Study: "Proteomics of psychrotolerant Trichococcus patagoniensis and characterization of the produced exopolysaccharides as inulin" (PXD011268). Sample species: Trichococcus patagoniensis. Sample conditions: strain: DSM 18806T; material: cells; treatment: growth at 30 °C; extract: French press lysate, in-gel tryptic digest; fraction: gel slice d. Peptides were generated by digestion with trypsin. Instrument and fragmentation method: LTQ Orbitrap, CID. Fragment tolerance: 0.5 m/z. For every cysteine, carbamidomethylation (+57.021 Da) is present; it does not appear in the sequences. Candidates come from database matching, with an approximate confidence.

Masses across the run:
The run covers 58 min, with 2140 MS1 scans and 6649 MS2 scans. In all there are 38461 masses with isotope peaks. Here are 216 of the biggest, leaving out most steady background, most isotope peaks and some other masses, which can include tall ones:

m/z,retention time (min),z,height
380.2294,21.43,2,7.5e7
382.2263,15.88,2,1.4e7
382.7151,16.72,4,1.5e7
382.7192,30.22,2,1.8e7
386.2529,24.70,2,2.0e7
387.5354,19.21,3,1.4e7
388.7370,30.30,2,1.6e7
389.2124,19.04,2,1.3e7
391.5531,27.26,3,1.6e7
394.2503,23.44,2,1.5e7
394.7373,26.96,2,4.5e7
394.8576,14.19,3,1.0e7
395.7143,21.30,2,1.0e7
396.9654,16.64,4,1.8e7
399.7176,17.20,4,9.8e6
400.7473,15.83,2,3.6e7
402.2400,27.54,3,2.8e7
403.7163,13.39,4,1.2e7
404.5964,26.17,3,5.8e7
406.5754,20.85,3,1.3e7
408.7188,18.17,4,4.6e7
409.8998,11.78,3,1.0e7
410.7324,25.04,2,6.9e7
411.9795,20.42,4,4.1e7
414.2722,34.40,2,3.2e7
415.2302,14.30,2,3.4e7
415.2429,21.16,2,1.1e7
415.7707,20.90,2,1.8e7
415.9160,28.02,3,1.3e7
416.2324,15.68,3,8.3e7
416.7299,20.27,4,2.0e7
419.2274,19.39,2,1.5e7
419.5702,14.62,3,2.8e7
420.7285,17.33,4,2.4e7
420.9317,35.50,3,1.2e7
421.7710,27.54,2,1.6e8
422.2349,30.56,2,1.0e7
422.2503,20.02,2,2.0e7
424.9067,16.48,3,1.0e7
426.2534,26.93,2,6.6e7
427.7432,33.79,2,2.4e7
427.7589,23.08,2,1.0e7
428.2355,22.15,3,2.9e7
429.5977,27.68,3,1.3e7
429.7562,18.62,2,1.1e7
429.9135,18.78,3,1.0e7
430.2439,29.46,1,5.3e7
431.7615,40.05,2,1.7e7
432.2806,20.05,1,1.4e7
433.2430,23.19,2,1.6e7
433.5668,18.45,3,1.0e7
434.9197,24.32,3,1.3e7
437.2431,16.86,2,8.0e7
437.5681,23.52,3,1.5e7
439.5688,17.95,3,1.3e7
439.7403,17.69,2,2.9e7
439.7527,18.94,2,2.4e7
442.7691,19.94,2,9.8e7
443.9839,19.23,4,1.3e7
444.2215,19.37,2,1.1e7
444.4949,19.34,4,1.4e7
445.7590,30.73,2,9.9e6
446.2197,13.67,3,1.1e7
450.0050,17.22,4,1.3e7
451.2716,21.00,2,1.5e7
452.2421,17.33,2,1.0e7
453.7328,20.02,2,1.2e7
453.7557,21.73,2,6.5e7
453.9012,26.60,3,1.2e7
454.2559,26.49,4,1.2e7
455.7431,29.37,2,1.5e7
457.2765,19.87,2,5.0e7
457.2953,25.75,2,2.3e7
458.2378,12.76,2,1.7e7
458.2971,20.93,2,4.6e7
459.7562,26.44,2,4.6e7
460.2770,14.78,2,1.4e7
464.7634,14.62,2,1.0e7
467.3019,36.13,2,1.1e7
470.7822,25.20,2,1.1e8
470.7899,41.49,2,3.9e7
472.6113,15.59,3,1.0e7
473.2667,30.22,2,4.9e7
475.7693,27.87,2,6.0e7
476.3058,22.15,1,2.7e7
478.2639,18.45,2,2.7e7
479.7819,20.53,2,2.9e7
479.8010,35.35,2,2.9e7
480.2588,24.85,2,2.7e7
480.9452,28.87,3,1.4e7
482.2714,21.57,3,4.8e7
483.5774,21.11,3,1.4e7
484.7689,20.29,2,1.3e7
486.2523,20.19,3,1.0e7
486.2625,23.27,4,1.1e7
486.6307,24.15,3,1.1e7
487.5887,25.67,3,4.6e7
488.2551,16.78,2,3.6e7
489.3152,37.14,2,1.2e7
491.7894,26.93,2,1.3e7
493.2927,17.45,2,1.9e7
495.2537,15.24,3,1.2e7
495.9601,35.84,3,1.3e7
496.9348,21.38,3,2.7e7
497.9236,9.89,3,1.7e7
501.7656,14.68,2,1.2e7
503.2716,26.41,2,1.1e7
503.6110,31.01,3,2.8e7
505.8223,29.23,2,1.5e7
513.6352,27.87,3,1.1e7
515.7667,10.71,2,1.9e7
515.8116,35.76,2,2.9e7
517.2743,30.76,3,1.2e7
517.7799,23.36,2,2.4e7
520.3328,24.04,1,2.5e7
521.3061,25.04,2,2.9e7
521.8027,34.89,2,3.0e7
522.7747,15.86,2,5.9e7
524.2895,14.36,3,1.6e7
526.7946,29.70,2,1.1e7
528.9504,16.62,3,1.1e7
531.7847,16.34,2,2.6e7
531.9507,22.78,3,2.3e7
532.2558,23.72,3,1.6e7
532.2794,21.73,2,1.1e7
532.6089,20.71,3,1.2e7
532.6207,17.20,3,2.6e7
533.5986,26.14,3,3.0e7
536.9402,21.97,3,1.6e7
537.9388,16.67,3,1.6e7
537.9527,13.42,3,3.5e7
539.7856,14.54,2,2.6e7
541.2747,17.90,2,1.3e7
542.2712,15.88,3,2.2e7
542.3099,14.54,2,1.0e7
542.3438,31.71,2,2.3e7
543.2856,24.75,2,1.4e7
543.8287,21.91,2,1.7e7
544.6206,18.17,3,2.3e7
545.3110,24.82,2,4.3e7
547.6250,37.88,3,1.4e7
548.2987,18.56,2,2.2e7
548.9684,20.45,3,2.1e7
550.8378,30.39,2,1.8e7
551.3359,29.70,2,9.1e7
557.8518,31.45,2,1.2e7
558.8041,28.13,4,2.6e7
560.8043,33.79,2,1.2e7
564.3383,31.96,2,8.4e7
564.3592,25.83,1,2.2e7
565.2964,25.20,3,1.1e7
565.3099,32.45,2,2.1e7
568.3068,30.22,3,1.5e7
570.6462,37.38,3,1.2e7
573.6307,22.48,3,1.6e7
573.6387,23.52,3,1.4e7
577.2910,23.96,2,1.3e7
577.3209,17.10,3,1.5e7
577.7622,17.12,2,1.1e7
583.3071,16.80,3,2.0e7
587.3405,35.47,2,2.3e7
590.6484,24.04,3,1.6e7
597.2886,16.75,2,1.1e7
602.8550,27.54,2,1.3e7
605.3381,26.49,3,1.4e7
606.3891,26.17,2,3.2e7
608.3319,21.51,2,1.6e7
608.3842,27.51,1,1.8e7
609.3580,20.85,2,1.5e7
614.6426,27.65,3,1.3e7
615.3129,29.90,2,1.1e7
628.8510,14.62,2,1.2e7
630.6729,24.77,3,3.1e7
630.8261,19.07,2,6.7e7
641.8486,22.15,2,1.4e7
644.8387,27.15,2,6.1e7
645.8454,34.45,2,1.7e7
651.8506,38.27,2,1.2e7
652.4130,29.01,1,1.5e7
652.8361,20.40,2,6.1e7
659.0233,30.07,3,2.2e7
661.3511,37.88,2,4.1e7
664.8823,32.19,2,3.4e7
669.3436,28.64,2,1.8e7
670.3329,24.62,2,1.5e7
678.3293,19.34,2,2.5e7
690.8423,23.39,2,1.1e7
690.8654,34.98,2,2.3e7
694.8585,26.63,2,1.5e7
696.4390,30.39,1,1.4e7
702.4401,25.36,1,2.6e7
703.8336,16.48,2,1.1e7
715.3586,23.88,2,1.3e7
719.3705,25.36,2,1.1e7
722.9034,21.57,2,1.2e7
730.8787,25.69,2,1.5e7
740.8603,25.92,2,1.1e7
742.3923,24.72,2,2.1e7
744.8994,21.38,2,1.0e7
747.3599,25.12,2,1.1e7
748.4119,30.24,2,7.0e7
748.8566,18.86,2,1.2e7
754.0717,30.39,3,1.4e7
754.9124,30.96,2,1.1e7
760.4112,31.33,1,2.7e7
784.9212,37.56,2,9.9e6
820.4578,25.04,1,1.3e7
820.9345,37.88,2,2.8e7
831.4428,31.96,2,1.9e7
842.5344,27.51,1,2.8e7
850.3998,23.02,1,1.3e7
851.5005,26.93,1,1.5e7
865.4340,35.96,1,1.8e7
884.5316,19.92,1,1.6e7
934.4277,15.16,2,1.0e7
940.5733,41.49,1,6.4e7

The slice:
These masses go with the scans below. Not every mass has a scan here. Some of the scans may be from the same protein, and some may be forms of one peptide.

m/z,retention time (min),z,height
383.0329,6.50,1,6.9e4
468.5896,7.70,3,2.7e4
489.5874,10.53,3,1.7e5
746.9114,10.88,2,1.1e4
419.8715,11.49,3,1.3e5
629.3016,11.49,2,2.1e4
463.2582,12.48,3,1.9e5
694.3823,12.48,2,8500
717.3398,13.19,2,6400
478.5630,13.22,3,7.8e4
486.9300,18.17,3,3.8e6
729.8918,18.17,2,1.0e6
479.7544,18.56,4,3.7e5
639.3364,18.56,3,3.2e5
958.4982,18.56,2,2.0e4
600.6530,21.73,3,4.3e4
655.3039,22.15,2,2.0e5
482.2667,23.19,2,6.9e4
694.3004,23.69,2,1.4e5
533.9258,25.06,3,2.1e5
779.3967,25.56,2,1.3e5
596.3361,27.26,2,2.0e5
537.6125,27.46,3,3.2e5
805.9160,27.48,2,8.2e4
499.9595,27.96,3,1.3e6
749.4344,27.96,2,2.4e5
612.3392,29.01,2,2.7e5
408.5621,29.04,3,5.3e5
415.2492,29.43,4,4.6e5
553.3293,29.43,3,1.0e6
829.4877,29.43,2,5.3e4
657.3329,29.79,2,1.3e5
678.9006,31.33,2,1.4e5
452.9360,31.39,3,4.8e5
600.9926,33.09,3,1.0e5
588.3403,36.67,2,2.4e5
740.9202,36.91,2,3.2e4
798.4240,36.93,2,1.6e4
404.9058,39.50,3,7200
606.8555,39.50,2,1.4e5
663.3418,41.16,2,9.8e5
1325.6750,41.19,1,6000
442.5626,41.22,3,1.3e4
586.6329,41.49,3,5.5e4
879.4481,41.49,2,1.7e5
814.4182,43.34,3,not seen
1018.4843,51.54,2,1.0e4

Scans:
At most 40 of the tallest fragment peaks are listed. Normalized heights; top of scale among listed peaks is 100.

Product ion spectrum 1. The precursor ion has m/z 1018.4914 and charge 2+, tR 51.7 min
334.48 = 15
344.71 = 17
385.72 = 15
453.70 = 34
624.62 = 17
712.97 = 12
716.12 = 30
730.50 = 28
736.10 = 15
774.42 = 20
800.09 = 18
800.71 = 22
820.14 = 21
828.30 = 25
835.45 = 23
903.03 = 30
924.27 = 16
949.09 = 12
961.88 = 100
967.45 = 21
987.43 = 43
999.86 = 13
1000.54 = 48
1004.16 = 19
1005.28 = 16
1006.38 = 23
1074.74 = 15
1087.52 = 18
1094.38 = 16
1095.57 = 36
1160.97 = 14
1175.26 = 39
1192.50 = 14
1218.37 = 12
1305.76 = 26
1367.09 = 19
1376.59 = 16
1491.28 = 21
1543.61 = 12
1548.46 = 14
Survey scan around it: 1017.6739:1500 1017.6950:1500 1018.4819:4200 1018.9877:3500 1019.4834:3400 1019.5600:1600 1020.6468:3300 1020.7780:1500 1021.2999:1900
Putative peptide: none found

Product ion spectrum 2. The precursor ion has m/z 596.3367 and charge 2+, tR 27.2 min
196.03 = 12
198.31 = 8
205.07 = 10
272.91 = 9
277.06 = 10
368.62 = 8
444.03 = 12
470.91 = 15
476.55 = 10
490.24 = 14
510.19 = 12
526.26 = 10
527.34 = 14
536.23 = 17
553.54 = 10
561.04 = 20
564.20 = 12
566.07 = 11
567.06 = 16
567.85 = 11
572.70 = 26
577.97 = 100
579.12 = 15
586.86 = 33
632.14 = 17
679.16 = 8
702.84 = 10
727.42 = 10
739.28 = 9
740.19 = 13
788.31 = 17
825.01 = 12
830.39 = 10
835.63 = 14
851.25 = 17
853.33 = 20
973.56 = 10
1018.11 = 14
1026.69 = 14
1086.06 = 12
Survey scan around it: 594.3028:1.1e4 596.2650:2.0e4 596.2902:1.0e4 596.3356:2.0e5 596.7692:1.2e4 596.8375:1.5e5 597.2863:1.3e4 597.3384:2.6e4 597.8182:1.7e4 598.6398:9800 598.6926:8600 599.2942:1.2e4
Putative peptide: VLKTALTLM[+15.9949]GE
Assignment confidence: strong, 90%
Also possible: none
Source protein: PTS system cellobiose-specific IIB component (C8U37_12055, A0A2T5IDC5)
Matched peaks: [(205.07, "y2"), (490.24, "y9²⁺"), (566.07, "y5"), (586.86, "precursor-H2O²⁺"), (679.16, "y6"), (727.42, "b7"), (851.25, "y8"), (1026.69, "b10-H2O")]

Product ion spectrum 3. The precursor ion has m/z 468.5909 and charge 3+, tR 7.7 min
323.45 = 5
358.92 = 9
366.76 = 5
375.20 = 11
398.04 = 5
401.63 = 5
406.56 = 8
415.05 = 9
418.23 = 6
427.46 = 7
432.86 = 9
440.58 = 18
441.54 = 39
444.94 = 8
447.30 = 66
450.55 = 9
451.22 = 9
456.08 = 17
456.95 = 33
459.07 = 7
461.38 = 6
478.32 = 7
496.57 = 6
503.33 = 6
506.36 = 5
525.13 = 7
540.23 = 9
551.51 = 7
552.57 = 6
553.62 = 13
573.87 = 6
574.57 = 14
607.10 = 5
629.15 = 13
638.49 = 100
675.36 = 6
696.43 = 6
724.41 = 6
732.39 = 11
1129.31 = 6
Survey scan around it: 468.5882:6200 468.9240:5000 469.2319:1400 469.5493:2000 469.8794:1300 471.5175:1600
Putative peptide: KPVAEM[+15.9949]SAAEVKK
Assignment confidence: very strong, 99%
Also possible: none
Source protein: Ribonuclease P protein component (rnpA, A0A2T5IIM3)
Matched peaks: [(323.45, "y6²⁺"), (366.76, "y7²⁺"), (406.56, "b8-H2O²⁺"), (440.58, "y8²⁺"), (451.22, "b9²⁺"), (503.33, "y4"), (525.13, "b5"), (540.23, "y10²⁺"), (574.57, "y5"), (629.15, "b12²⁺ or y12-H2O²⁺"), (638.49, "y12²⁺"), (732.39, "y7")]

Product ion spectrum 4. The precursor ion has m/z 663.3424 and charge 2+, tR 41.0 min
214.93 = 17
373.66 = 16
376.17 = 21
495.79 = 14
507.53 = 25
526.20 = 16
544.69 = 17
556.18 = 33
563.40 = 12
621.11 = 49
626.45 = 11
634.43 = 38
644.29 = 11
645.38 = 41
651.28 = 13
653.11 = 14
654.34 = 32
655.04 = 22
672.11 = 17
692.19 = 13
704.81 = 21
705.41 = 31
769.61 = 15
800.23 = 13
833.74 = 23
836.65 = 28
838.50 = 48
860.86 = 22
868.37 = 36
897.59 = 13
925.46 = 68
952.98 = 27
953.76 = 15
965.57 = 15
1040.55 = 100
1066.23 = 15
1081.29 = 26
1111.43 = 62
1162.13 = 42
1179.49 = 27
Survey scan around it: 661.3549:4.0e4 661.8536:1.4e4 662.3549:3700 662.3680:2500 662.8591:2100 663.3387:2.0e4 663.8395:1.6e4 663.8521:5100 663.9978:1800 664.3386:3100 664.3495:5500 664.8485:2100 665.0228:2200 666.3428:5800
Putative peptide: DVADGYANFLIK
Assignment confidence: very strong, 99%
Also possible: none
Source protein: Large ribosomal subunit protein bL9 (rplI, A0A2T5III4)
Matched peaks: [(214.93, "b2"), (556.18, "y10²⁺"), (621.11, "b6"), (634.43, "y5"), (654.34, "precursor-H2O²⁺"), (692.19, "b7"), (705.41, "y6"), (868.37, "y7"), (925.46, "y8"), (1040.55, "y9"), (1066.23, "b10"), (1111.43, "y10"), (1179.49, "b11")]

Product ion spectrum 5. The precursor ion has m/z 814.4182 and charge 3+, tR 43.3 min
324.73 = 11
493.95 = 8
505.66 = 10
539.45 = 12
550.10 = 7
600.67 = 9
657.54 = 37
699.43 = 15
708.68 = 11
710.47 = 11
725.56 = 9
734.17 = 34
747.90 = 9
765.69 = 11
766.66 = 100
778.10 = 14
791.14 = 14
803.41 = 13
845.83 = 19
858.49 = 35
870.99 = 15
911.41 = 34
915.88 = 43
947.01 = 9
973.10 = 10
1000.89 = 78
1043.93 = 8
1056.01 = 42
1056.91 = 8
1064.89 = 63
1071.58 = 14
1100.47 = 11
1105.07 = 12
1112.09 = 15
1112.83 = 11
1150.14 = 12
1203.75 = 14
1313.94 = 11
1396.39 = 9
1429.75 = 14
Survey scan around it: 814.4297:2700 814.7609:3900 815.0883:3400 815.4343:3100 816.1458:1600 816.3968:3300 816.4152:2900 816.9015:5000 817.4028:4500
Putative peptide: AAVAQGLDADIFAVSASEADAHLAK
Assignment confidence: very strong, 99%
Also possible: none
Source protein: PTS system cellobiose-specific IIB component (C8U37_12055, A0A2T5IDC5)
Matched peaks: [(539.45, "y5"), (550.10, "y11²⁺"), (708.68, "y14²⁺"), (710.47, "y21³⁺"), (725.56, "y7"), (734.17, "y22³⁺"), (765.69, "y15²⁺"), (791.14, "y24³⁺"), (858.49, "y17²⁺"), (915.88, "y18²⁺"), (1000.89, "y20²⁺"), (1056.01, "b22²⁺"), (1064.89, "y21²⁺"), (1100.47, "y22²⁺"), (1112.83, "b23²⁺"), (1150.14, "y23²⁺"), (1429.75, "b15")]

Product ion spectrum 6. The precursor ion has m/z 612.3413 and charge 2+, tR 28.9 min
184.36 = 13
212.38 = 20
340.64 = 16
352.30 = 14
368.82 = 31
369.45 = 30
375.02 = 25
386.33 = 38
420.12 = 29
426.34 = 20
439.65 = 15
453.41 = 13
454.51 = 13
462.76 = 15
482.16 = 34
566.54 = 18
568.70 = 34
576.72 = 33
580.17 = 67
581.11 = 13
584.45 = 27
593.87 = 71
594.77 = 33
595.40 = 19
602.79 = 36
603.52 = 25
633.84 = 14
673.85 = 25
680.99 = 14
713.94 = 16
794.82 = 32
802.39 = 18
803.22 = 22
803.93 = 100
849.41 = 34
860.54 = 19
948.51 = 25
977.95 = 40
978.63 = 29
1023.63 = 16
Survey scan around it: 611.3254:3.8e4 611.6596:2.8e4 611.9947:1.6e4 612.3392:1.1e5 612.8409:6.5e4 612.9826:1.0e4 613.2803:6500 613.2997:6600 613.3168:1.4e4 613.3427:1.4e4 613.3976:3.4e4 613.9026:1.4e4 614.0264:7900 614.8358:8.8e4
Putative peptide: M[+15.9949]KVVFLEDVK
Assignment confidence: strong, 90%
Also possible: none
Source protein: Large ribosomal subunit protein bL9 (rplI, A0A2T5III4)
Matched peaks: [(375.02, "b3"), (849.41, "y7"), (948.51, "y8"), (978.63, "b8")]

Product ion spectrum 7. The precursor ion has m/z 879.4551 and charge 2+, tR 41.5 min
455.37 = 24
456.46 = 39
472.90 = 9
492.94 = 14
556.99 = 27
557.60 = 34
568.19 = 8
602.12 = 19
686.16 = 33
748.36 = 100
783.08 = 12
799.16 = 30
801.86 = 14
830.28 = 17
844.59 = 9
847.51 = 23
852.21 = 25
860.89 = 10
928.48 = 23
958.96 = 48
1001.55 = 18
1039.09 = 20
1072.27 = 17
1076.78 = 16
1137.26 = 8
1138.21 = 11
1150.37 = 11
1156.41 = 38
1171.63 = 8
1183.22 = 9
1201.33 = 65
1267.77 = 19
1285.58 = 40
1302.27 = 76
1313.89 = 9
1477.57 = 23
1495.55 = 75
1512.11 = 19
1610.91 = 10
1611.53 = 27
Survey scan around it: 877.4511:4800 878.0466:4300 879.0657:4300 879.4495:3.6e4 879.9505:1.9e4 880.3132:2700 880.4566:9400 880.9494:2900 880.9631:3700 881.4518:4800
Putative peptide: DM[+15.9949]PLEDIEIETPLVK
Assignment confidence: very strong, 99%
Also possible: none
Source protein: Uracil phosphoribosyltransferase (upp, A0A2T5IN55)
Matched peaks: [(472.90, "b4"), (556.99, "y5"), (602.12, "b5"), (686.16, "y6"), (748.36, "y13²⁺"), (799.16, "y7"), (830.28, "b7"), (928.48, "y8"), (958.96, "b8"), (1072.27, "b9"), (1156.41, "y10"), (1183.22, "b10-H2O"), (1201.33, "b10"), (1285.58, "y11"), (1302.27, "b11"), (1477.57, "y13-H2O"), (1495.55, "y13"), (1611.53, "b14")]

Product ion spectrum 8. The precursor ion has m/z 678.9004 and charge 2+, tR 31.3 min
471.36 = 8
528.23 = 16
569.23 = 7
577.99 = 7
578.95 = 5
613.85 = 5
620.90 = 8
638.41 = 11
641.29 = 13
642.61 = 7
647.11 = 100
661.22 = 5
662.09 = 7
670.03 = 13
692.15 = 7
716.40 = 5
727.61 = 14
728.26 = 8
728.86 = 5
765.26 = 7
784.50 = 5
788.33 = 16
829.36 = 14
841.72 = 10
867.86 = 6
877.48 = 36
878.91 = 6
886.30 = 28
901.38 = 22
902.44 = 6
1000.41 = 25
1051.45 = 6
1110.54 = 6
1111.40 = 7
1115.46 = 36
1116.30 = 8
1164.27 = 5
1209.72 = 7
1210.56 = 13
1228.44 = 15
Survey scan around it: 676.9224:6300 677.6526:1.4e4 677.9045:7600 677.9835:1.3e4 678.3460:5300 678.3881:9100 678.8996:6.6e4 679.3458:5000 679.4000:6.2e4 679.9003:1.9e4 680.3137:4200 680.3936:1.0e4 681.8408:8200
Putative peptide: KIDVLM[+15.9949]LGPQVK
Assignment confidence: very strong, 99%
Also possible: none
Source protein: PTS system cellobiose-specific IIB component (C8U37_12055, A0A2T5IDC5)
Matched peaks: [(528.23, "y5"), (569.23, "b5"), (641.29, "y6"), (670.03, "precursor-H2O²⁺"), (716.40, "b6"), (788.33, "y7"), (829.36, "b7"), (886.30, "b8"), (901.38, "y8"), (902.44, "y8 isotope"), (1000.41, "y9"), (1111.40, "b10"), (1115.46, "y10"), (1116.30, "y10 isotope"), (1210.56, "b11"), (1228.44, "y11")]

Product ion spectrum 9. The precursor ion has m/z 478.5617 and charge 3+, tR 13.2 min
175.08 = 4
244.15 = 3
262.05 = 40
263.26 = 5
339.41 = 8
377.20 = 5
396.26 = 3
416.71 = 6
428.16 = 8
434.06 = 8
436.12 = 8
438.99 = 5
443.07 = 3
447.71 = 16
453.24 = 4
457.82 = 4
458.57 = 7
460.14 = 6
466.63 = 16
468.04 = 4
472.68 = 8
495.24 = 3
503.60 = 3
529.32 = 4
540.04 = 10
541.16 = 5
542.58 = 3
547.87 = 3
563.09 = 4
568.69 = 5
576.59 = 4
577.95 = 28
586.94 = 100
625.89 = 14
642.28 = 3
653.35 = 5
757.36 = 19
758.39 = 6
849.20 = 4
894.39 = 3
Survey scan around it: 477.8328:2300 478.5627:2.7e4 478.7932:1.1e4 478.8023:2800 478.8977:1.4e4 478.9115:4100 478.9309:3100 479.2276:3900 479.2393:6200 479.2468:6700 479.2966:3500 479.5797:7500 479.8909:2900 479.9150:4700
Putative peptide: VRGDLTDHYDSR
Assignment confidence: very strong, 99%
Also possible: none
Source protein: Zn-dependent protease (C8U37_103134, A0A2T5IPL0)
Matched peaks: [(175.08, "y1"), (244.15, "y2-H2O"), (262.05, "y2"), (339.41, "y5²⁺"), (377.20, "y3"), (428.16, "b4"), (472.68, "precursor-H2O³⁺"), (503.60, "y8²⁺"), (529.32, "b9²⁺"), (540.04, "y4"), (577.95, "b10-H2O²⁺"), (586.94, "b10²⁺"), (642.28, "b6"), (757.36, "b7"), (758.39, "b7 isotope"), (894.39, "b8")]

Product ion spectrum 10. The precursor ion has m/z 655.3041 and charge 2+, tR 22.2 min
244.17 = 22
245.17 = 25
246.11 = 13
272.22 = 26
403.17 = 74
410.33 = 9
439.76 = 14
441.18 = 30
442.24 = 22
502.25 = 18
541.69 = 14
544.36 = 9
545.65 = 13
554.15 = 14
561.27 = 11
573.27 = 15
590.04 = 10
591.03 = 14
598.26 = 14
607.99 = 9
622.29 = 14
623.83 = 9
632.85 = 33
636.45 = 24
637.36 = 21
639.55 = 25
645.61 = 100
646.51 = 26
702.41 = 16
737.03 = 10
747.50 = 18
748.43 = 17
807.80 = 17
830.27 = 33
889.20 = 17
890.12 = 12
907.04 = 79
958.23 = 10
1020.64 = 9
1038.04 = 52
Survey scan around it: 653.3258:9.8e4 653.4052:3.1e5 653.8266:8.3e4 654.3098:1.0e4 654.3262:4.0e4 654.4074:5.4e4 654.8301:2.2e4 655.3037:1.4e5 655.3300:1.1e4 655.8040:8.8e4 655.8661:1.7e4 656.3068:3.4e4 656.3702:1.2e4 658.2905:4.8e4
Putative peptide: MGYQQEAVMPR
Assignment confidence: very strong, 99%
Also possible: none
Source protein: RimJ/RimL family protein N-acetyltransferase (C8U37_12334, A0A2T5IBS1)
Matched peaks: [(272.22, "y2"), (403.17, "y3"), (502.25, "y4"), (561.27, "y9²⁺"), (573.27, "y5"), (590.04, "y10²⁺ or b5-H2O"), (591.03, "b5-NH3"), (702.41, "y6"), (830.27, "y7"), (889.20, "b8-H2O"), (958.23, "y8")]

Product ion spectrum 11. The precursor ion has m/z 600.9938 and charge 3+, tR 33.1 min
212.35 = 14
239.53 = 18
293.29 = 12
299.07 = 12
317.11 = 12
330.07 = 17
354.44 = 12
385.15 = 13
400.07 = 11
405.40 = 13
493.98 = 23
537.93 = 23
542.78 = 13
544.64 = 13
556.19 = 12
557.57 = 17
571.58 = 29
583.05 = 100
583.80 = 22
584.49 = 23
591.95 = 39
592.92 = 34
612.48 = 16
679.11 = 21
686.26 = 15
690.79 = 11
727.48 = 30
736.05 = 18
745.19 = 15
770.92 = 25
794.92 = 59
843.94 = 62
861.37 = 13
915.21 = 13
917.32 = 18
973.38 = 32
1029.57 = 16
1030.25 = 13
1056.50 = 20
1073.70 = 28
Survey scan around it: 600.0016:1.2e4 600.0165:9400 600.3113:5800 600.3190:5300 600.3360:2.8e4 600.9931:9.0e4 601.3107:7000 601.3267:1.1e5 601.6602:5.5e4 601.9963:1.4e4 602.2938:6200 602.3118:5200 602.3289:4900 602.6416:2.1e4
Putative peptide: unassigned

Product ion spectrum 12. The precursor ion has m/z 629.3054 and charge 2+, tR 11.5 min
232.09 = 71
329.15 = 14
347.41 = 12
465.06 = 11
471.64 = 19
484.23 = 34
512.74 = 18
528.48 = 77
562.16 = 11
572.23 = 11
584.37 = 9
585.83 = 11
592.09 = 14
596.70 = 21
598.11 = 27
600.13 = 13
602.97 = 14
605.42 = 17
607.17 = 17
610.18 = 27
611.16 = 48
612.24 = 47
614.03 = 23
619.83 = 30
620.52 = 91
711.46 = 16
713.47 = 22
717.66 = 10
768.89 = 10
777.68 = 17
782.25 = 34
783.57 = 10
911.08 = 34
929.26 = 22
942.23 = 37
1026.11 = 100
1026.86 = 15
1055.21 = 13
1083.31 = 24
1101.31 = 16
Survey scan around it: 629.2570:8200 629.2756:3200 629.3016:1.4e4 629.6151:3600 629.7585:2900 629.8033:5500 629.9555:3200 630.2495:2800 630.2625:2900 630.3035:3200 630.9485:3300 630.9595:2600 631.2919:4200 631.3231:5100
Putative peptide: TTICAVQHN[+0.9840]GR
Assignment confidence: very strong, 99%
Also possible: none
Source protein: ATP-dependent protease subunit HslV (hslV, A0A2T5IKX3)
Matched peaks: [(232.09, "y2"), (329.15, "y3-H2O"), (471.64, "y8²⁺"), (484.23, "y4"), (528.48, "y9²⁺"), (620.52, "precursor-H2O²⁺"), (711.46, "y6"), (782.25, "y7"), (911.08, "b8"), (942.23, "y8"), (1026.11, "b9"), (1055.21, "y9"), (1083.31, "b10")]

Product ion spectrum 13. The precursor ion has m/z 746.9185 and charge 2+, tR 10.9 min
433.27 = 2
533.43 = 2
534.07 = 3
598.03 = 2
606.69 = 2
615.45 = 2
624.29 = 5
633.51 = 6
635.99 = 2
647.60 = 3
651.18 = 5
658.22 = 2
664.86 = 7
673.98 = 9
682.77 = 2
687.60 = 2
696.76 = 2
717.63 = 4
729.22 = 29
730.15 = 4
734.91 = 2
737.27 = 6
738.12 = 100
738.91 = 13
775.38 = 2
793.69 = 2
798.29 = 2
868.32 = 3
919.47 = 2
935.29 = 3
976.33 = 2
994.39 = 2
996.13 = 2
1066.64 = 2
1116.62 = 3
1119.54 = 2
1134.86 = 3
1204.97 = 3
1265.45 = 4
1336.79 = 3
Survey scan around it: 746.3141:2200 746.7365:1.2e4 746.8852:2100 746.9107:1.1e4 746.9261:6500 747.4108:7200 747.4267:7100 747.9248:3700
Putative peptide: QVAEALQKQHNVK
Assignment confidence: very strong, 99%
Also possible: none
Source protein: Large ribosomal subunit protein bL9 (rplI, A0A2T5III4)
Matched peaks: [(533.43, "y9²⁺"), (598.03, "y10²⁺"), (633.51, "y11²⁺"), (673.98, "b12²⁺ or y12-H2O²⁺"), (738.12, "precursor-H2O²⁺"), (868.32, "b8"), (994.39, "y8"), (1116.62, "b10-NH3")]

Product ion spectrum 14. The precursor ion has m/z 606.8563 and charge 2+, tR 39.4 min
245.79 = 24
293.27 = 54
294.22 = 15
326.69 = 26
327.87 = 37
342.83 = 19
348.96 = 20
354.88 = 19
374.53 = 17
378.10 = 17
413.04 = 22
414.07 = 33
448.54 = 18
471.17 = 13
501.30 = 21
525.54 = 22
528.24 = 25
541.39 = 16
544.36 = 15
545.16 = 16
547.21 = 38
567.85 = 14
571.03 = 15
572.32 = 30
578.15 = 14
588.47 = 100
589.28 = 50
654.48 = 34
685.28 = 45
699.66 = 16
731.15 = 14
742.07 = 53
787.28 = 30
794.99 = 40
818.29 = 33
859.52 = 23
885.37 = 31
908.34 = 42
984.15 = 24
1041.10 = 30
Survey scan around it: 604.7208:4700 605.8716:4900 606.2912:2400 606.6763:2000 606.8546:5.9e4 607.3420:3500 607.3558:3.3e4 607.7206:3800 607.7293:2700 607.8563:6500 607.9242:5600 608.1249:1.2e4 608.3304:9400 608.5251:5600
Relative to scan 8, the neutral mass is about 144.09 Da lighter. Recurring here: that scan's y5. Shifted by that mass: scan 8's b6 to 572.32 (b5 here), b7 to 685.28 (b6 here), b8 to 742.07 (b7 here).
Putative peptide: IDVLMLGPQVK
Assignment confidence: very strong, 99%
Also possible: none
Source protein: PTS system cellobiose-specific IIB component (C8U37_12055, A0A2T5IDC5)
Matched peaks: [(245.79, "y2"), (327.87, "b3"), (413.04, "a4"), (471.17, "y4"), (528.24, "y5"), (572.32, "b5"), (685.28, "b6"), (742.07, "b7"), (885.37, "y8"), (984.15, "y9")]

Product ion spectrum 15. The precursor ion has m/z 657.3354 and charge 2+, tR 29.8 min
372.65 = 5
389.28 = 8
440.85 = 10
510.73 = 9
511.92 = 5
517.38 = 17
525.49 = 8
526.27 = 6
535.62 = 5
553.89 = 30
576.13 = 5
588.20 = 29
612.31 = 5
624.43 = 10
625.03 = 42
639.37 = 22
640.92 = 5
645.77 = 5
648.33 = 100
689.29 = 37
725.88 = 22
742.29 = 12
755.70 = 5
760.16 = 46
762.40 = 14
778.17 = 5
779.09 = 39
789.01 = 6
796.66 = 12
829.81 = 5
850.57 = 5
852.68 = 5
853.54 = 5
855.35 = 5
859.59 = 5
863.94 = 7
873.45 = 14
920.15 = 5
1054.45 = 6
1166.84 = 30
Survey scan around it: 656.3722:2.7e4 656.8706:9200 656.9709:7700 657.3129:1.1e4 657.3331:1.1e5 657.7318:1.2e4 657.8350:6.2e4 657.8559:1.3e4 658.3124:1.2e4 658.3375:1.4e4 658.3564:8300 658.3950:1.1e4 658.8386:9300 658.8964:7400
Putative peptide: [-17.0265]-QAEELATAQELK
Assignment confidence: very strong, 99%
Also possible: none
Source protein: Large ribosomal subunit protein bL9 (rplI, A0A2T5III4)
Matched peaks: [(389.28, "y3"), (440.85, "b4"), (517.38, "y4"), (553.89, "b5"), (588.20, "y5"), (625.03, "b6"), (648.33, "precursor-H2O²⁺"), (689.29, "y6"), (742.29, "y7-H2O"), (760.16, "y7"), (779.09, "b8-H2O"), (855.35, "y8-H2O"), (873.45, "y8"), (1054.45, "b10")]

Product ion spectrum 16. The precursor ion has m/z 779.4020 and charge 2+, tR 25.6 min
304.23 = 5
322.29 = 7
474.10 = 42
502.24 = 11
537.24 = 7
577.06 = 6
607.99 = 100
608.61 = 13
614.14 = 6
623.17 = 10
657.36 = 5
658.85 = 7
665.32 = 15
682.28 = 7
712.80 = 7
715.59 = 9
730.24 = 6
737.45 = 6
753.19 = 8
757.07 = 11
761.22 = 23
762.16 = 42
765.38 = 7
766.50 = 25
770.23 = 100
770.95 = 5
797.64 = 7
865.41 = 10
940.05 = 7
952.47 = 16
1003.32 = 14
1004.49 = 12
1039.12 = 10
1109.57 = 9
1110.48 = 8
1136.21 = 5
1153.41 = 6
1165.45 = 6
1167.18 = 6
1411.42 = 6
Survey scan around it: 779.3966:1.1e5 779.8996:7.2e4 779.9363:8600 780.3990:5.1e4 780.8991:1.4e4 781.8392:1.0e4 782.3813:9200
Putative peptide: QLYNSSVTQYNIK
Assignment confidence: very strong, 99%
Also possible: none
Source protein: LemA protein (C8U37_11740, A0A2T5IF42)
Matched peaks: [(502.24, "b4-NH3"), (537.24, "y4"), (658.85, "y11²⁺"), (665.32, "y5"), (715.59, "y12²⁺"), (766.50, "y6"), (770.23, "precursor-H2O²⁺"), (865.41, "y7"), (952.47, "y8"), (1003.32, "b9-H2O"), (1153.41, "y10")]

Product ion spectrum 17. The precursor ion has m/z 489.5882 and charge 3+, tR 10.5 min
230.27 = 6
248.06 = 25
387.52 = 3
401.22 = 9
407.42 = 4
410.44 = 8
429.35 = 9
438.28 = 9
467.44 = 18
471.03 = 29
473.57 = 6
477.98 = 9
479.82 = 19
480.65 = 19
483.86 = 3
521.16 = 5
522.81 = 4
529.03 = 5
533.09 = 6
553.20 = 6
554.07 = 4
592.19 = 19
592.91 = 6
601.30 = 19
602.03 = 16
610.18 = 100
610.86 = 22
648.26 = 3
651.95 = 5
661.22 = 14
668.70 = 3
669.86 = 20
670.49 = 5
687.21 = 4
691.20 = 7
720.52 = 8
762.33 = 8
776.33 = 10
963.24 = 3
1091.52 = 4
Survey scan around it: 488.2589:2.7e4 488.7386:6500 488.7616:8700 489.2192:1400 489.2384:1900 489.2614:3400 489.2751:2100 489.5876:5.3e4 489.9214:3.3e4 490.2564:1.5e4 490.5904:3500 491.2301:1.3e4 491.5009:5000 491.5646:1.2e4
Putative peptide: KQFEDKVAGTDTK
Assignment confidence: very strong, 99%
Also possible: none
Source protein: PTS system cellobiose-specific IIB component (C8U37_12055, A0A2T5IDC5)
Matched peaks: [(248.06, "y2"), (401.22, "y8-H2O²⁺ or b11-H2O³⁺"), (410.44, "y8²⁺"), (429.35, "b7-H2O²⁺"), (438.28, "b7²⁺"), (467.44, "y9²⁺"), (473.57, "b8²⁺"), (521.16, "y5"), (533.09, "b4"), (553.20, "b10²⁺"), (592.19, "y6"), (601.30, "b11-H2O²⁺"), (610.18, "b11²⁺"), (648.26, "b5"), (669.86, "y12²⁺"), (691.20, "y7"), (776.33, "b6")]

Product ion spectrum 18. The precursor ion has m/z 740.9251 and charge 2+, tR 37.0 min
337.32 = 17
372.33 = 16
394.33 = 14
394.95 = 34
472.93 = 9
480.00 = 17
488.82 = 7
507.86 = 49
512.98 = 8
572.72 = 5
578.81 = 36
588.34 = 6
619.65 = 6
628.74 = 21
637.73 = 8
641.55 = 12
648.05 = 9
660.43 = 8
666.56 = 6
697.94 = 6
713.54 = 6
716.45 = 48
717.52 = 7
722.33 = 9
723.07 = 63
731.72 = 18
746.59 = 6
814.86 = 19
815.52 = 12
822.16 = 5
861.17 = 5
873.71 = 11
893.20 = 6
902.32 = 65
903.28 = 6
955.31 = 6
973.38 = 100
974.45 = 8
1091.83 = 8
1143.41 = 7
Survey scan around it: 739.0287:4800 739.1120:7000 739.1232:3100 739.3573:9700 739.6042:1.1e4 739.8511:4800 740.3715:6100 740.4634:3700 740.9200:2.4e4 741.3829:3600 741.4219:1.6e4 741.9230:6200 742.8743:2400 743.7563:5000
Putative peptide: [-17.0265]-QLIGLASVGATDKPK
Assignment confidence: very strong, 99%
Also possible: none
Source protein: RimJ/RimL family protein N-acetyltransferase (C8U37_12334, A0A2T5IBS1)
Matched peaks: [(372.33, "y3"), (394.95, "b4"), (480.00, "a5"), (588.34, "y5"), (628.74, "y13²⁺"), (648.05, "b7-H2O"), (716.45, "y7"), (717.52, "y7 isotope"), (731.72, "precursor-H2O²⁺"), (815.52, "y8"), (822.16, "b9"), (893.20, "b10"), (902.32, "y9"), (903.28, "y9 isotope"), (955.31, "y10-H2O"), (973.38, "y10"), (974.45, "y10 isotope"), (1143.41, "y12")]

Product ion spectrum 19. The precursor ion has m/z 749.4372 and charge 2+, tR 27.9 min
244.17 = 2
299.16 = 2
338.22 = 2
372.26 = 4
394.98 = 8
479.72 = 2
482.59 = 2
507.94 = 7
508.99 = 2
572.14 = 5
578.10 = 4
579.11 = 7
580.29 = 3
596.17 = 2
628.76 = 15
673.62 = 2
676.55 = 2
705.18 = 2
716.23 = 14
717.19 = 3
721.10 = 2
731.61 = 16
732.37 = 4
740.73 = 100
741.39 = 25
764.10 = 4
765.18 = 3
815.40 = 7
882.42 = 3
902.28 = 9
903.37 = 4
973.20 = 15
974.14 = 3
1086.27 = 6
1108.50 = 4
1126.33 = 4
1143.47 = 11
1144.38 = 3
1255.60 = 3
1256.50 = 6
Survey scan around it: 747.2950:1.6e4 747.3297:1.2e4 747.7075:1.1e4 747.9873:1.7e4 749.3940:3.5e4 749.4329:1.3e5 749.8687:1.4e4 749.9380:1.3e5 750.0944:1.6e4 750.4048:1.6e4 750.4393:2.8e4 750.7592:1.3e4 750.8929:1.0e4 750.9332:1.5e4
Relative to scan 18, this peptide measures about 17.02 Da heavier. The peaks in common include scan 18's y3, y7, y8, y9, y10, y12 and y13²⁺.
Putative peptide: QLIGLASVGATDKPK
Assignment confidence: very strong, 99%
Also possible: none
Source protein: RimJ/RimL family protein N-acetyltransferase (C8U37_12334, A0A2T5IBS1)
Matched peaks: [(244.17, "y2"), (372.26, "y3"), (394.98, "b4-NH3"), (507.94, "b5-NH3"), (508.99, "b5-NH3 isotope"), (572.14, "y12²⁺"), (578.10, "b6-H2O"), (579.11, "b6-NH3"), (580.29, "b6-NH3 isotope"), (596.17, "b6"), (628.76, "y13²⁺"), (716.23, "y7"), (717.19, "y7 isotope"), (740.73, "precursor-H2O²⁺"), (741.39, "precursor-NH3²⁺"), (815.40, "y8"), (882.42, "a10"), (902.28, "y9"), (903.37, "y9 isotope"), (973.20, "y10"), (974.14, "y10 isotope"), (1086.27, "y11"), (1108.50, "b12-H2O"), (1143.47, "y12"), (1144.38, "y12 isotope"), (1256.50, "y13")]

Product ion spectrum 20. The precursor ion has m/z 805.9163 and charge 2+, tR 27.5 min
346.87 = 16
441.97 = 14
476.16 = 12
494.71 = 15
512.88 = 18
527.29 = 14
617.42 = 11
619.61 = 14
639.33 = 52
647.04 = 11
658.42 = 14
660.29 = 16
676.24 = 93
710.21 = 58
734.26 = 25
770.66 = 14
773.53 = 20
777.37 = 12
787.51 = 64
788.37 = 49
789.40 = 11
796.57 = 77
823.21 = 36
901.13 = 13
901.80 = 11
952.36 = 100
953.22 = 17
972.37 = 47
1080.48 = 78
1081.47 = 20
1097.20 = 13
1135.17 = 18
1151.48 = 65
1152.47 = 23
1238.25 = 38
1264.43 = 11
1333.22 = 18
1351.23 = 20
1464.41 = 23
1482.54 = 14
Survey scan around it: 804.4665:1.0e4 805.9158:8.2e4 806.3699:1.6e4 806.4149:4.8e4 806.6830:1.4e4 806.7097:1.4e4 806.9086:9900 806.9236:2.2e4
Putative peptide: GSDLSAKEIAYESLK
Assignment confidence: very strong, 99%
Also possible: none
Source protein: ATP-dependent protease subunit HslV (hslV, A0A2T5IKX3)
Matched peaks: [(346.87, "y3"), (441.97, "b5-H2O"), (476.16, "y4"), (512.88, "b6-H2O"), (619.61, "y11²⁺"), (639.33, "y5"), (676.24, "y12²⁺ or b13²⁺"), (710.21, "y6"), (734.26, "y13²⁺"), (777.37, "y14²⁺"), (796.57, "precursor-H2O²⁺"), (823.21, "y7"), (901.13, "b9"), (952.36, "y8"), (953.22, "y8 isotope"), (972.37, "b10"), (1080.48, "y9"), (1081.47, "y9 isotope"), (1135.17, "b11"), (1151.48, "y10"), (1152.47, "y10 isotope"), (1238.25, "y11"), (1264.43, "b12"), (1464.41, "b14")]

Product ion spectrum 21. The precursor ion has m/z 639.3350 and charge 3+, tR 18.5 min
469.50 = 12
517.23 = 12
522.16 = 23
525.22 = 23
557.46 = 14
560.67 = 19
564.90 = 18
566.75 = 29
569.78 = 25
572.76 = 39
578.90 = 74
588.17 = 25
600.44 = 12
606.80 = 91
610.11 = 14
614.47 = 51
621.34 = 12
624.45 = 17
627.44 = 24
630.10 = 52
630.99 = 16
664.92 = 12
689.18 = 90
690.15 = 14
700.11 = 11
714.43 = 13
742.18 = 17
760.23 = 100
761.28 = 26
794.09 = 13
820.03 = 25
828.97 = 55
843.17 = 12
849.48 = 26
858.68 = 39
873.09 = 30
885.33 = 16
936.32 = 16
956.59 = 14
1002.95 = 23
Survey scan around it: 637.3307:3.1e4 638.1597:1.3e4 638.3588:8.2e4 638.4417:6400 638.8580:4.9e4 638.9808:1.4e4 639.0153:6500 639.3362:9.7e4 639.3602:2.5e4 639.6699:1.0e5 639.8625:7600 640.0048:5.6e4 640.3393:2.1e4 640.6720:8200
Against scan 15, the neutral mass is about 602.33 Da heavier. The peaks in common include scan 15's y4, y5, y6 and y7.
Putative peptide: AEEKKQAEELATAQELK
Assignment confidence: very strong, 99%
Also possible: none
Source protein: Large ribosomal subunit protein bL9 (rplI, A0A2T5III4)
Matched peaks: [(517.23, "y4"), (522.16, "b9²⁺"), (569.78, "b10-H2O²⁺"), (572.76, "y15³⁺"), (578.90, "b10²⁺"), (588.17, "y5"), (614.47, "b11²⁺"), (664.92, "b12²⁺"), (689.18, "y6"), (690.15, "y6 isotope"), (700.11, "b13²⁺"), (760.23, "y7"), (761.28, "y7 isotope"), (794.09, "y14²⁺"), (828.97, "b15²⁺"), (858.68, "y15²⁺"), (885.33, "b16²⁺")]

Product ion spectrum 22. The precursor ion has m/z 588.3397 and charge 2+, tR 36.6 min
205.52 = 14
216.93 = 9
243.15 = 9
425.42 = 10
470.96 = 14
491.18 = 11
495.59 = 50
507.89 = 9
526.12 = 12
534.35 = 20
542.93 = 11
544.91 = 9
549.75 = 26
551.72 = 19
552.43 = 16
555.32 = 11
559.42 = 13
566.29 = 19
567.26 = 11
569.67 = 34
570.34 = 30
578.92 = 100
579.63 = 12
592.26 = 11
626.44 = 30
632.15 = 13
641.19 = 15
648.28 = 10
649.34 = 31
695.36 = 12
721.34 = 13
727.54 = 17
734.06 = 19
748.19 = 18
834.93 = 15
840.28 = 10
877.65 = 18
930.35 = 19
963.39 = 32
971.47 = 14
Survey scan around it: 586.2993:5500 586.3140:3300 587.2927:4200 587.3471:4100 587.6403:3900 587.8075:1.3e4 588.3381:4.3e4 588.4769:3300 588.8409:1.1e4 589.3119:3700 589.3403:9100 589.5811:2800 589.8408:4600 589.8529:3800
Putative peptide: VLKTALTLMGE
Assignment confidence: very strong, 99%
Also possible: none
Source protein: PTS system cellobiose-specific IIB component (C8U37_12055, A0A2T5IDC5)
Matched peaks: [(578.92, "precursor-H2O²⁺"), (626.44, "b6"), (727.54, "b7"), (734.06, "y7"), (840.28, "b8"), (963.39, "y9"), (971.47, "b9")]

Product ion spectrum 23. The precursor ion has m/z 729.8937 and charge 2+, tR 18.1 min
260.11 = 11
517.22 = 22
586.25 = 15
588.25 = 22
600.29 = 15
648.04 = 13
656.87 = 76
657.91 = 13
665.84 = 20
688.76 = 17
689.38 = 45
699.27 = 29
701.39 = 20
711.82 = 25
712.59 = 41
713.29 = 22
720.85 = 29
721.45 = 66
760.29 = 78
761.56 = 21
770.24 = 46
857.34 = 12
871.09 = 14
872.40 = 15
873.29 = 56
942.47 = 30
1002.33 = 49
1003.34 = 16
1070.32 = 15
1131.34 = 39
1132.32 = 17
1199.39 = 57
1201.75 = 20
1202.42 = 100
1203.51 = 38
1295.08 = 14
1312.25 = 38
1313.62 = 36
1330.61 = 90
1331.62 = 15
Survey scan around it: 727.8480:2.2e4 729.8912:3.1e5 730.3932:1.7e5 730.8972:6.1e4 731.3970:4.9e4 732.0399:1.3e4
Relative to scan 21, this peptide measures about 457.21 Da lighter. The peaks in common include scan 21's y4, y5, y6 and y7. Moved by the same mass, divided by the ion's charge: scan 21's b15²⁺ to 600.29 (b11²⁺ here).
Putative peptide: KQAEELATAQELK
Assignment confidence: very strong, 99%
Also possible: none
Source protein: Large ribosomal subunit protein bL9 (rplI, A0A2T5III4)
Matched peaks: [(260.11, "y2"), (517.22, "y4"), (586.25, "b5"), (588.25, "y5"), (600.29, "b11²⁺"), (656.87, "b12²⁺ or y12-H2O²⁺"), (665.84, "y12²⁺"), (689.38, "y6"), (699.27, "b6"), (720.85, "precursor-H2O²⁺"), (760.29, "y7"), (770.24, "b7"), (871.09, "b8"), (873.29, "y8"), (942.47, "b9"), (1002.33, "y9"), (1003.34, "y9 isotope"), (1070.32, "b10"), (1131.34, "y10"), (1132.32, "y10 isotope"), (1199.39, "b11"), (1202.42, "y11"), (1203.51, "y11 isotope"), (1330.61, "y12"), (1331.62, "y12 isotope")]

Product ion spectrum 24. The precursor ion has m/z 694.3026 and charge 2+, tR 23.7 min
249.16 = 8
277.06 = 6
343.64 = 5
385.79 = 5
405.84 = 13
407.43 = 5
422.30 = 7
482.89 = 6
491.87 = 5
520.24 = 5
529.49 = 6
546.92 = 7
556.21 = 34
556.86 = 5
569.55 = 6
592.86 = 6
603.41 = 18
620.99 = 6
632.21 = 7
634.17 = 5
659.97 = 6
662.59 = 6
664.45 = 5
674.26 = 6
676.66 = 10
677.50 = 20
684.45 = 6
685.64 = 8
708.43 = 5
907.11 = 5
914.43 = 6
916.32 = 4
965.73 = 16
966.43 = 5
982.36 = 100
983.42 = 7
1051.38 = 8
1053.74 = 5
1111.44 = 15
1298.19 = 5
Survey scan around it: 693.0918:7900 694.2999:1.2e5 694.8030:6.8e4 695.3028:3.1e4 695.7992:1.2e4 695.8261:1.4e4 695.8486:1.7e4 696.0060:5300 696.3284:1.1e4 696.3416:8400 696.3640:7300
Putative peptide: YLEPSDNFSCR
Assignment confidence: very strong, 99%
Also possible: none
Source protein: DNA polymerase III subunit alpha (C8U37_10751, A0A2T5ILI2)
Matched peaks: [(249.16, "a2"), (277.06, "b2"), (405.84, "b3"), (422.30, "y3"), (491.87, "y8²⁺"), (556.21, "y9²⁺"), (966.43, "b8"), (982.36, "y8"), (983.42, "y8 isotope"), (1111.44, "y9")]

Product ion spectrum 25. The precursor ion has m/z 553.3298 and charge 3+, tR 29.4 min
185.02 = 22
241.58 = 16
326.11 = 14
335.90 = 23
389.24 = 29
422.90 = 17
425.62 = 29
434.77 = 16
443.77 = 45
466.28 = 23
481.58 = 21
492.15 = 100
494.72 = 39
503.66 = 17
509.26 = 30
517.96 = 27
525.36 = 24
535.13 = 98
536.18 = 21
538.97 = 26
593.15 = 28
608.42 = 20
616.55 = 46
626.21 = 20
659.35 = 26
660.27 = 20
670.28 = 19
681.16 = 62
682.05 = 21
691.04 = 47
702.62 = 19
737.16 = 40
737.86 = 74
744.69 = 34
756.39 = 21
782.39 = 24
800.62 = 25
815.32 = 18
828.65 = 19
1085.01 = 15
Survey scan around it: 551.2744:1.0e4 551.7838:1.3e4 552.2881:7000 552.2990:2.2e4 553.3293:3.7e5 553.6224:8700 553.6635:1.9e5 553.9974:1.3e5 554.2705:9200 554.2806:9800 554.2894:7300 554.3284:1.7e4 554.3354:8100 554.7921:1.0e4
Putative peptide: ALLEKDESIIKLSAK
Assignment confidence: very strong, 99%
Also possible: none
Source protein: Large ribosomal subunit protein bL9 (rplI, A0A2T5III4)
Matched peaks: [(185.02, "b2"), (335.90, "b6²⁺"), (434.77, "b8-H2O²⁺"), (443.77, "b8²⁺"), (492.15, "y13³⁺"), (494.72, "y9²⁺"), (616.55, "y11²⁺"), (659.35, "y6"), (670.28, "b6"), (681.16, "y12²⁺"), (737.86, "y13²⁺"), (756.39, "b14²⁺")]

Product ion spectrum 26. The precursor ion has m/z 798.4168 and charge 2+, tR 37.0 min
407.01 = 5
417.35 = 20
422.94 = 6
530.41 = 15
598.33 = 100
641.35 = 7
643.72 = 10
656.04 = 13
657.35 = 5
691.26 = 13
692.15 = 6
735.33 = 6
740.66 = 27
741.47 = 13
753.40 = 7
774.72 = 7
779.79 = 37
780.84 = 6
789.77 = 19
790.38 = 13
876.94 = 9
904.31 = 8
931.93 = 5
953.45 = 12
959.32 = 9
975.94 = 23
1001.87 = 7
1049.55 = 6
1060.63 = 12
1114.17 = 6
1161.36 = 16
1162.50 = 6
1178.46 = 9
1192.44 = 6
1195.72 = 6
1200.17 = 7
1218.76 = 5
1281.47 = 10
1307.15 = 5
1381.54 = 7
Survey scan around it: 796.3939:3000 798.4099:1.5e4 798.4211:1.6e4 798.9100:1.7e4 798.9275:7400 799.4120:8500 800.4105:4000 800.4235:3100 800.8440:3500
Compared with scan 4, this peptide measures about 270.15 Da heavier. Shifted by that mass, divided by the ion's charge: that scan's y5 to 904.31 (y7 here), y8 to 1195.72 (y10 here), y10²⁺ to 691.26 (y12²⁺ here).
Putative peptide: DVADGYANFLIKNR
Assignment confidence: very strong, 99%
Also possible: none
Source protein: Large ribosomal subunit protein bL9 (rplI, A0A2T5III4)
Matched peaks: [(417.35, "y3"), (530.41, "y4"), (598.33, "y10²⁺"), (643.72, "y5"), (656.04, "y11²⁺"), (691.26, "y12²⁺"), (789.77, "precursor-H2O²⁺"), (790.38, "y6"), (904.31, "y7"), (953.45, "b9"), (1049.55, "b10-NH3"), (1195.72, "y10")]

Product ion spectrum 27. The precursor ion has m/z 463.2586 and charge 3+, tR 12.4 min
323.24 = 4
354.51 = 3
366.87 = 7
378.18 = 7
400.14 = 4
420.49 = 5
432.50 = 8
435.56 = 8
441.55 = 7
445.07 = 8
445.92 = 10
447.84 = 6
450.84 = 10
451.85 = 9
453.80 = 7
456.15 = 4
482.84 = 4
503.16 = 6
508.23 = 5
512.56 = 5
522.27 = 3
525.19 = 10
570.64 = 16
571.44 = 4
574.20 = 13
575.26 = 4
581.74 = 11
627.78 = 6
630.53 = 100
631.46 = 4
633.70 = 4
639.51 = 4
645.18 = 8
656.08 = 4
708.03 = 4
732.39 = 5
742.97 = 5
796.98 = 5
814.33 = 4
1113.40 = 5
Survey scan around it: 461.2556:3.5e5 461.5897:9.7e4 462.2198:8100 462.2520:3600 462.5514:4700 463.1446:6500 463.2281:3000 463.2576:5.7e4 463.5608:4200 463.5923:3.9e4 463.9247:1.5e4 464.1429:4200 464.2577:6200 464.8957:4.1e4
Relative to scan 3, the neutral mass is about 16.00 Da lighter. Shared peaks include scan 3's b5, y4, y5, y6²⁺ and y7. Shifted by that mass, divided by the ion's charge: scan 3's y8²⁺ to 432.50, y12²⁺ to 630.53.
Putative peptide: KPVAEMSAAEVKK
Assignment confidence: very strong, 99%
Also possible: none
Source protein: Ribonuclease P protein component (rnpA, A0A2T5IIM3)
Matched peaks: [(323.24, "y6²⁺"), (378.18, "b4-H2O"), (432.50, "y8²⁺"), (503.16, "y4"), (525.19, "b5"), (574.20, "y5"), (575.26, "y5 isotope"), (581.74, "y11²⁺"), (630.53, "y12²⁺"), (645.18, "y6"), (656.08, "b6"), (732.39, "y7"), (814.33, "b8"), (1113.40, "b11")]

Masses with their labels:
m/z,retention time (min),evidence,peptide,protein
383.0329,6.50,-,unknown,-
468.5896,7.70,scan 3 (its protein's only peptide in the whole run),KPVAEM[+15.9949]SAAEVKK,rnpA (rests on one peptide)
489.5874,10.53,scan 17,KQFEDKVAGTDTK,PTS system cellobiose-specific IIB component (A0A2T5IDC5)
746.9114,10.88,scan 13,QVAEALQKQHNVK,rplI
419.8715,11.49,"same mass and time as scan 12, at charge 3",TTICAVQHN[+0.9840]GR,hslV
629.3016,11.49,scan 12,TTICAVQHN[+0.9840]GR,hslV
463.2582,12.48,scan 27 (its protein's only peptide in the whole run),KPVAEMSAAEVKK,rnpA (rests on one peptide)
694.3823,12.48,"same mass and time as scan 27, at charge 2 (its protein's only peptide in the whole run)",KPVAEMSAAEVKK,rnpA (rests on one peptide)
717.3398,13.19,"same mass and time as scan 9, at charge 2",VRGDLTDHYDSR,Zn-dependent protease (A0A2T5IPL0)
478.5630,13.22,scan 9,VRGDLTDHYDSR,Zn-dependent protease (A0A2T5IPL0)
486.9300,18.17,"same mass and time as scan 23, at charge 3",KQAEELATAQELK,rplI
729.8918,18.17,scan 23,KQAEELATAQELK,rplI
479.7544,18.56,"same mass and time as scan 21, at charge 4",AEEKKQAEELATAQELK,rplI
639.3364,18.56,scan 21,AEEKKQAEELATAQELK,rplI
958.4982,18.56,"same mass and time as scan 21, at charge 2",AEEKKQAEELATAQELK,rplI
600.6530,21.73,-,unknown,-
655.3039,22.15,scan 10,MGYQQEAVMPR,RimJ/RimL family protein N-acetyltransferase (A0A2T5IBS1)
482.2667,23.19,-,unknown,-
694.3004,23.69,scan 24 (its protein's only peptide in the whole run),YLEPSDNFSCR,DNA polymerase III subunit alpha (A0A2T5ILI2) (rests on one peptide)
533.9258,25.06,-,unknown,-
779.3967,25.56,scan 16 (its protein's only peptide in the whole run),QLYNSSVTQYNIK,LemA protein (A0A2T5IF42) (rests on one peptide)
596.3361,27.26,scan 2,VLKTALTLM[+15.9949]GE,PTS system cellobiose-specific IIB component (A0A2T5IDC5)
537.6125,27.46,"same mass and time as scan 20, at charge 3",GSDLSAKEIAYESLK,hslV
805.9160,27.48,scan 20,GSDLSAKEIAYESLK,hslV
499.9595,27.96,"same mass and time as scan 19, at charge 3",QLIGLASVGATDKPK,RimJ/RimL family protein N-acetyltransferase (A0A2T5IBS1)
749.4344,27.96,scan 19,QLIGLASVGATDKPK,RimJ/RimL family protein N-acetyltransferase (A0A2T5IBS1)
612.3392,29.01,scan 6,M[+15.9949]KVVFLEDVK,rplI
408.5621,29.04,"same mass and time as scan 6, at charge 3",M[+15.9949]KVVFLEDVK,rplI
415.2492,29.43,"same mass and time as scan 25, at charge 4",ALLEKDESIIKLSAK,rplI
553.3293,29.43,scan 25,ALLEKDESIIKLSAK,rplI
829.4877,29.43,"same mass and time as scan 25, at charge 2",ALLEKDESIIKLSAK,rplI
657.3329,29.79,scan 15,[-17.0265]-QAEELATAQELK,rplI
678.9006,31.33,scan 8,KIDVLM[+15.9949]LGPQVK,PTS system cellobiose-specific IIB component (A0A2T5IDC5)
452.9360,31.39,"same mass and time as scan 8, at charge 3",KIDVLM[+15.9949]LGPQVK,PTS system cellobiose-specific IIB component (A0A2T5IDC5)
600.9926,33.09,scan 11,unknown,-
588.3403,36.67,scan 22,VLKTALTLMGE,PTS system cellobiose-specific IIB component (A0A2T5IDC5)
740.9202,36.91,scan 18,[-17.0265]-QLIGLASVGATDKPK,RimJ/RimL family protein N-acetyltransferase (A0A2T5IBS1)
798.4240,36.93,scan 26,DVADGYANFLIKNR,rplI
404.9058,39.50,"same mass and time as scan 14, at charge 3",IDVLMLGPQVK,PTS system cellobiose-specific IIB component (A0A2T5IDC5)
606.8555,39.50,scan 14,IDVLMLGPQVK,PTS system cellobiose-specific IIB component (A0A2T5IDC5)
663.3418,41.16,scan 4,DVADGYANFLIK,rplI
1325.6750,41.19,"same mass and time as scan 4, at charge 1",DVADGYANFLIK,rplI
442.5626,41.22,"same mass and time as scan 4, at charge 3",DVADGYANFLIK,rplI
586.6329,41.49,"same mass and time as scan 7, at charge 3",DM[+15.9949]PLEDIEIETPLVK,upp
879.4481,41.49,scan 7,DM[+15.9949]PLEDIEIETPLVK,upp
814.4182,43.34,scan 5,AAVAQGLDADIFAVSASEADAHLAK,PTS system cellobiose-specific IIB component (A0A2T5IDC5)
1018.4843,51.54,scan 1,unknown,-

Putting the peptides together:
- Scans 2, 5, 8, 14, 17 and 22: 5 peptides of PTS system cellobiose-specific IIB component (C8U37_12055, A0A2T5IDC5). These scans cover residues 26-50, 52-63, 67-79 and 96-106 of its 106 residues.
- Scans 4, 6, 13, 15, 21, 23, 25 and 26: 8 peptides of Large ribosomal subunit protein bL9 (rplI, A0A2T5III4). These scans cover residues 1-10, 20-33, 52-83 and 98-110 of its 149 residues.
- Scans 10, 18 and 19: 2 peptides of RimJ/RimL family protein N-acetyltransferase (C8U37_12334, A0A2T5IBS1). These scans cover residues 75-89 and 148-158 of its 177 residues.
- Scans 12 and 20: 2 peptides of ATP-dependent protease subunit HslV (hslV, A0A2T5IKX3). These scans cover residues 2-12 and 142-156 of its 174 residues.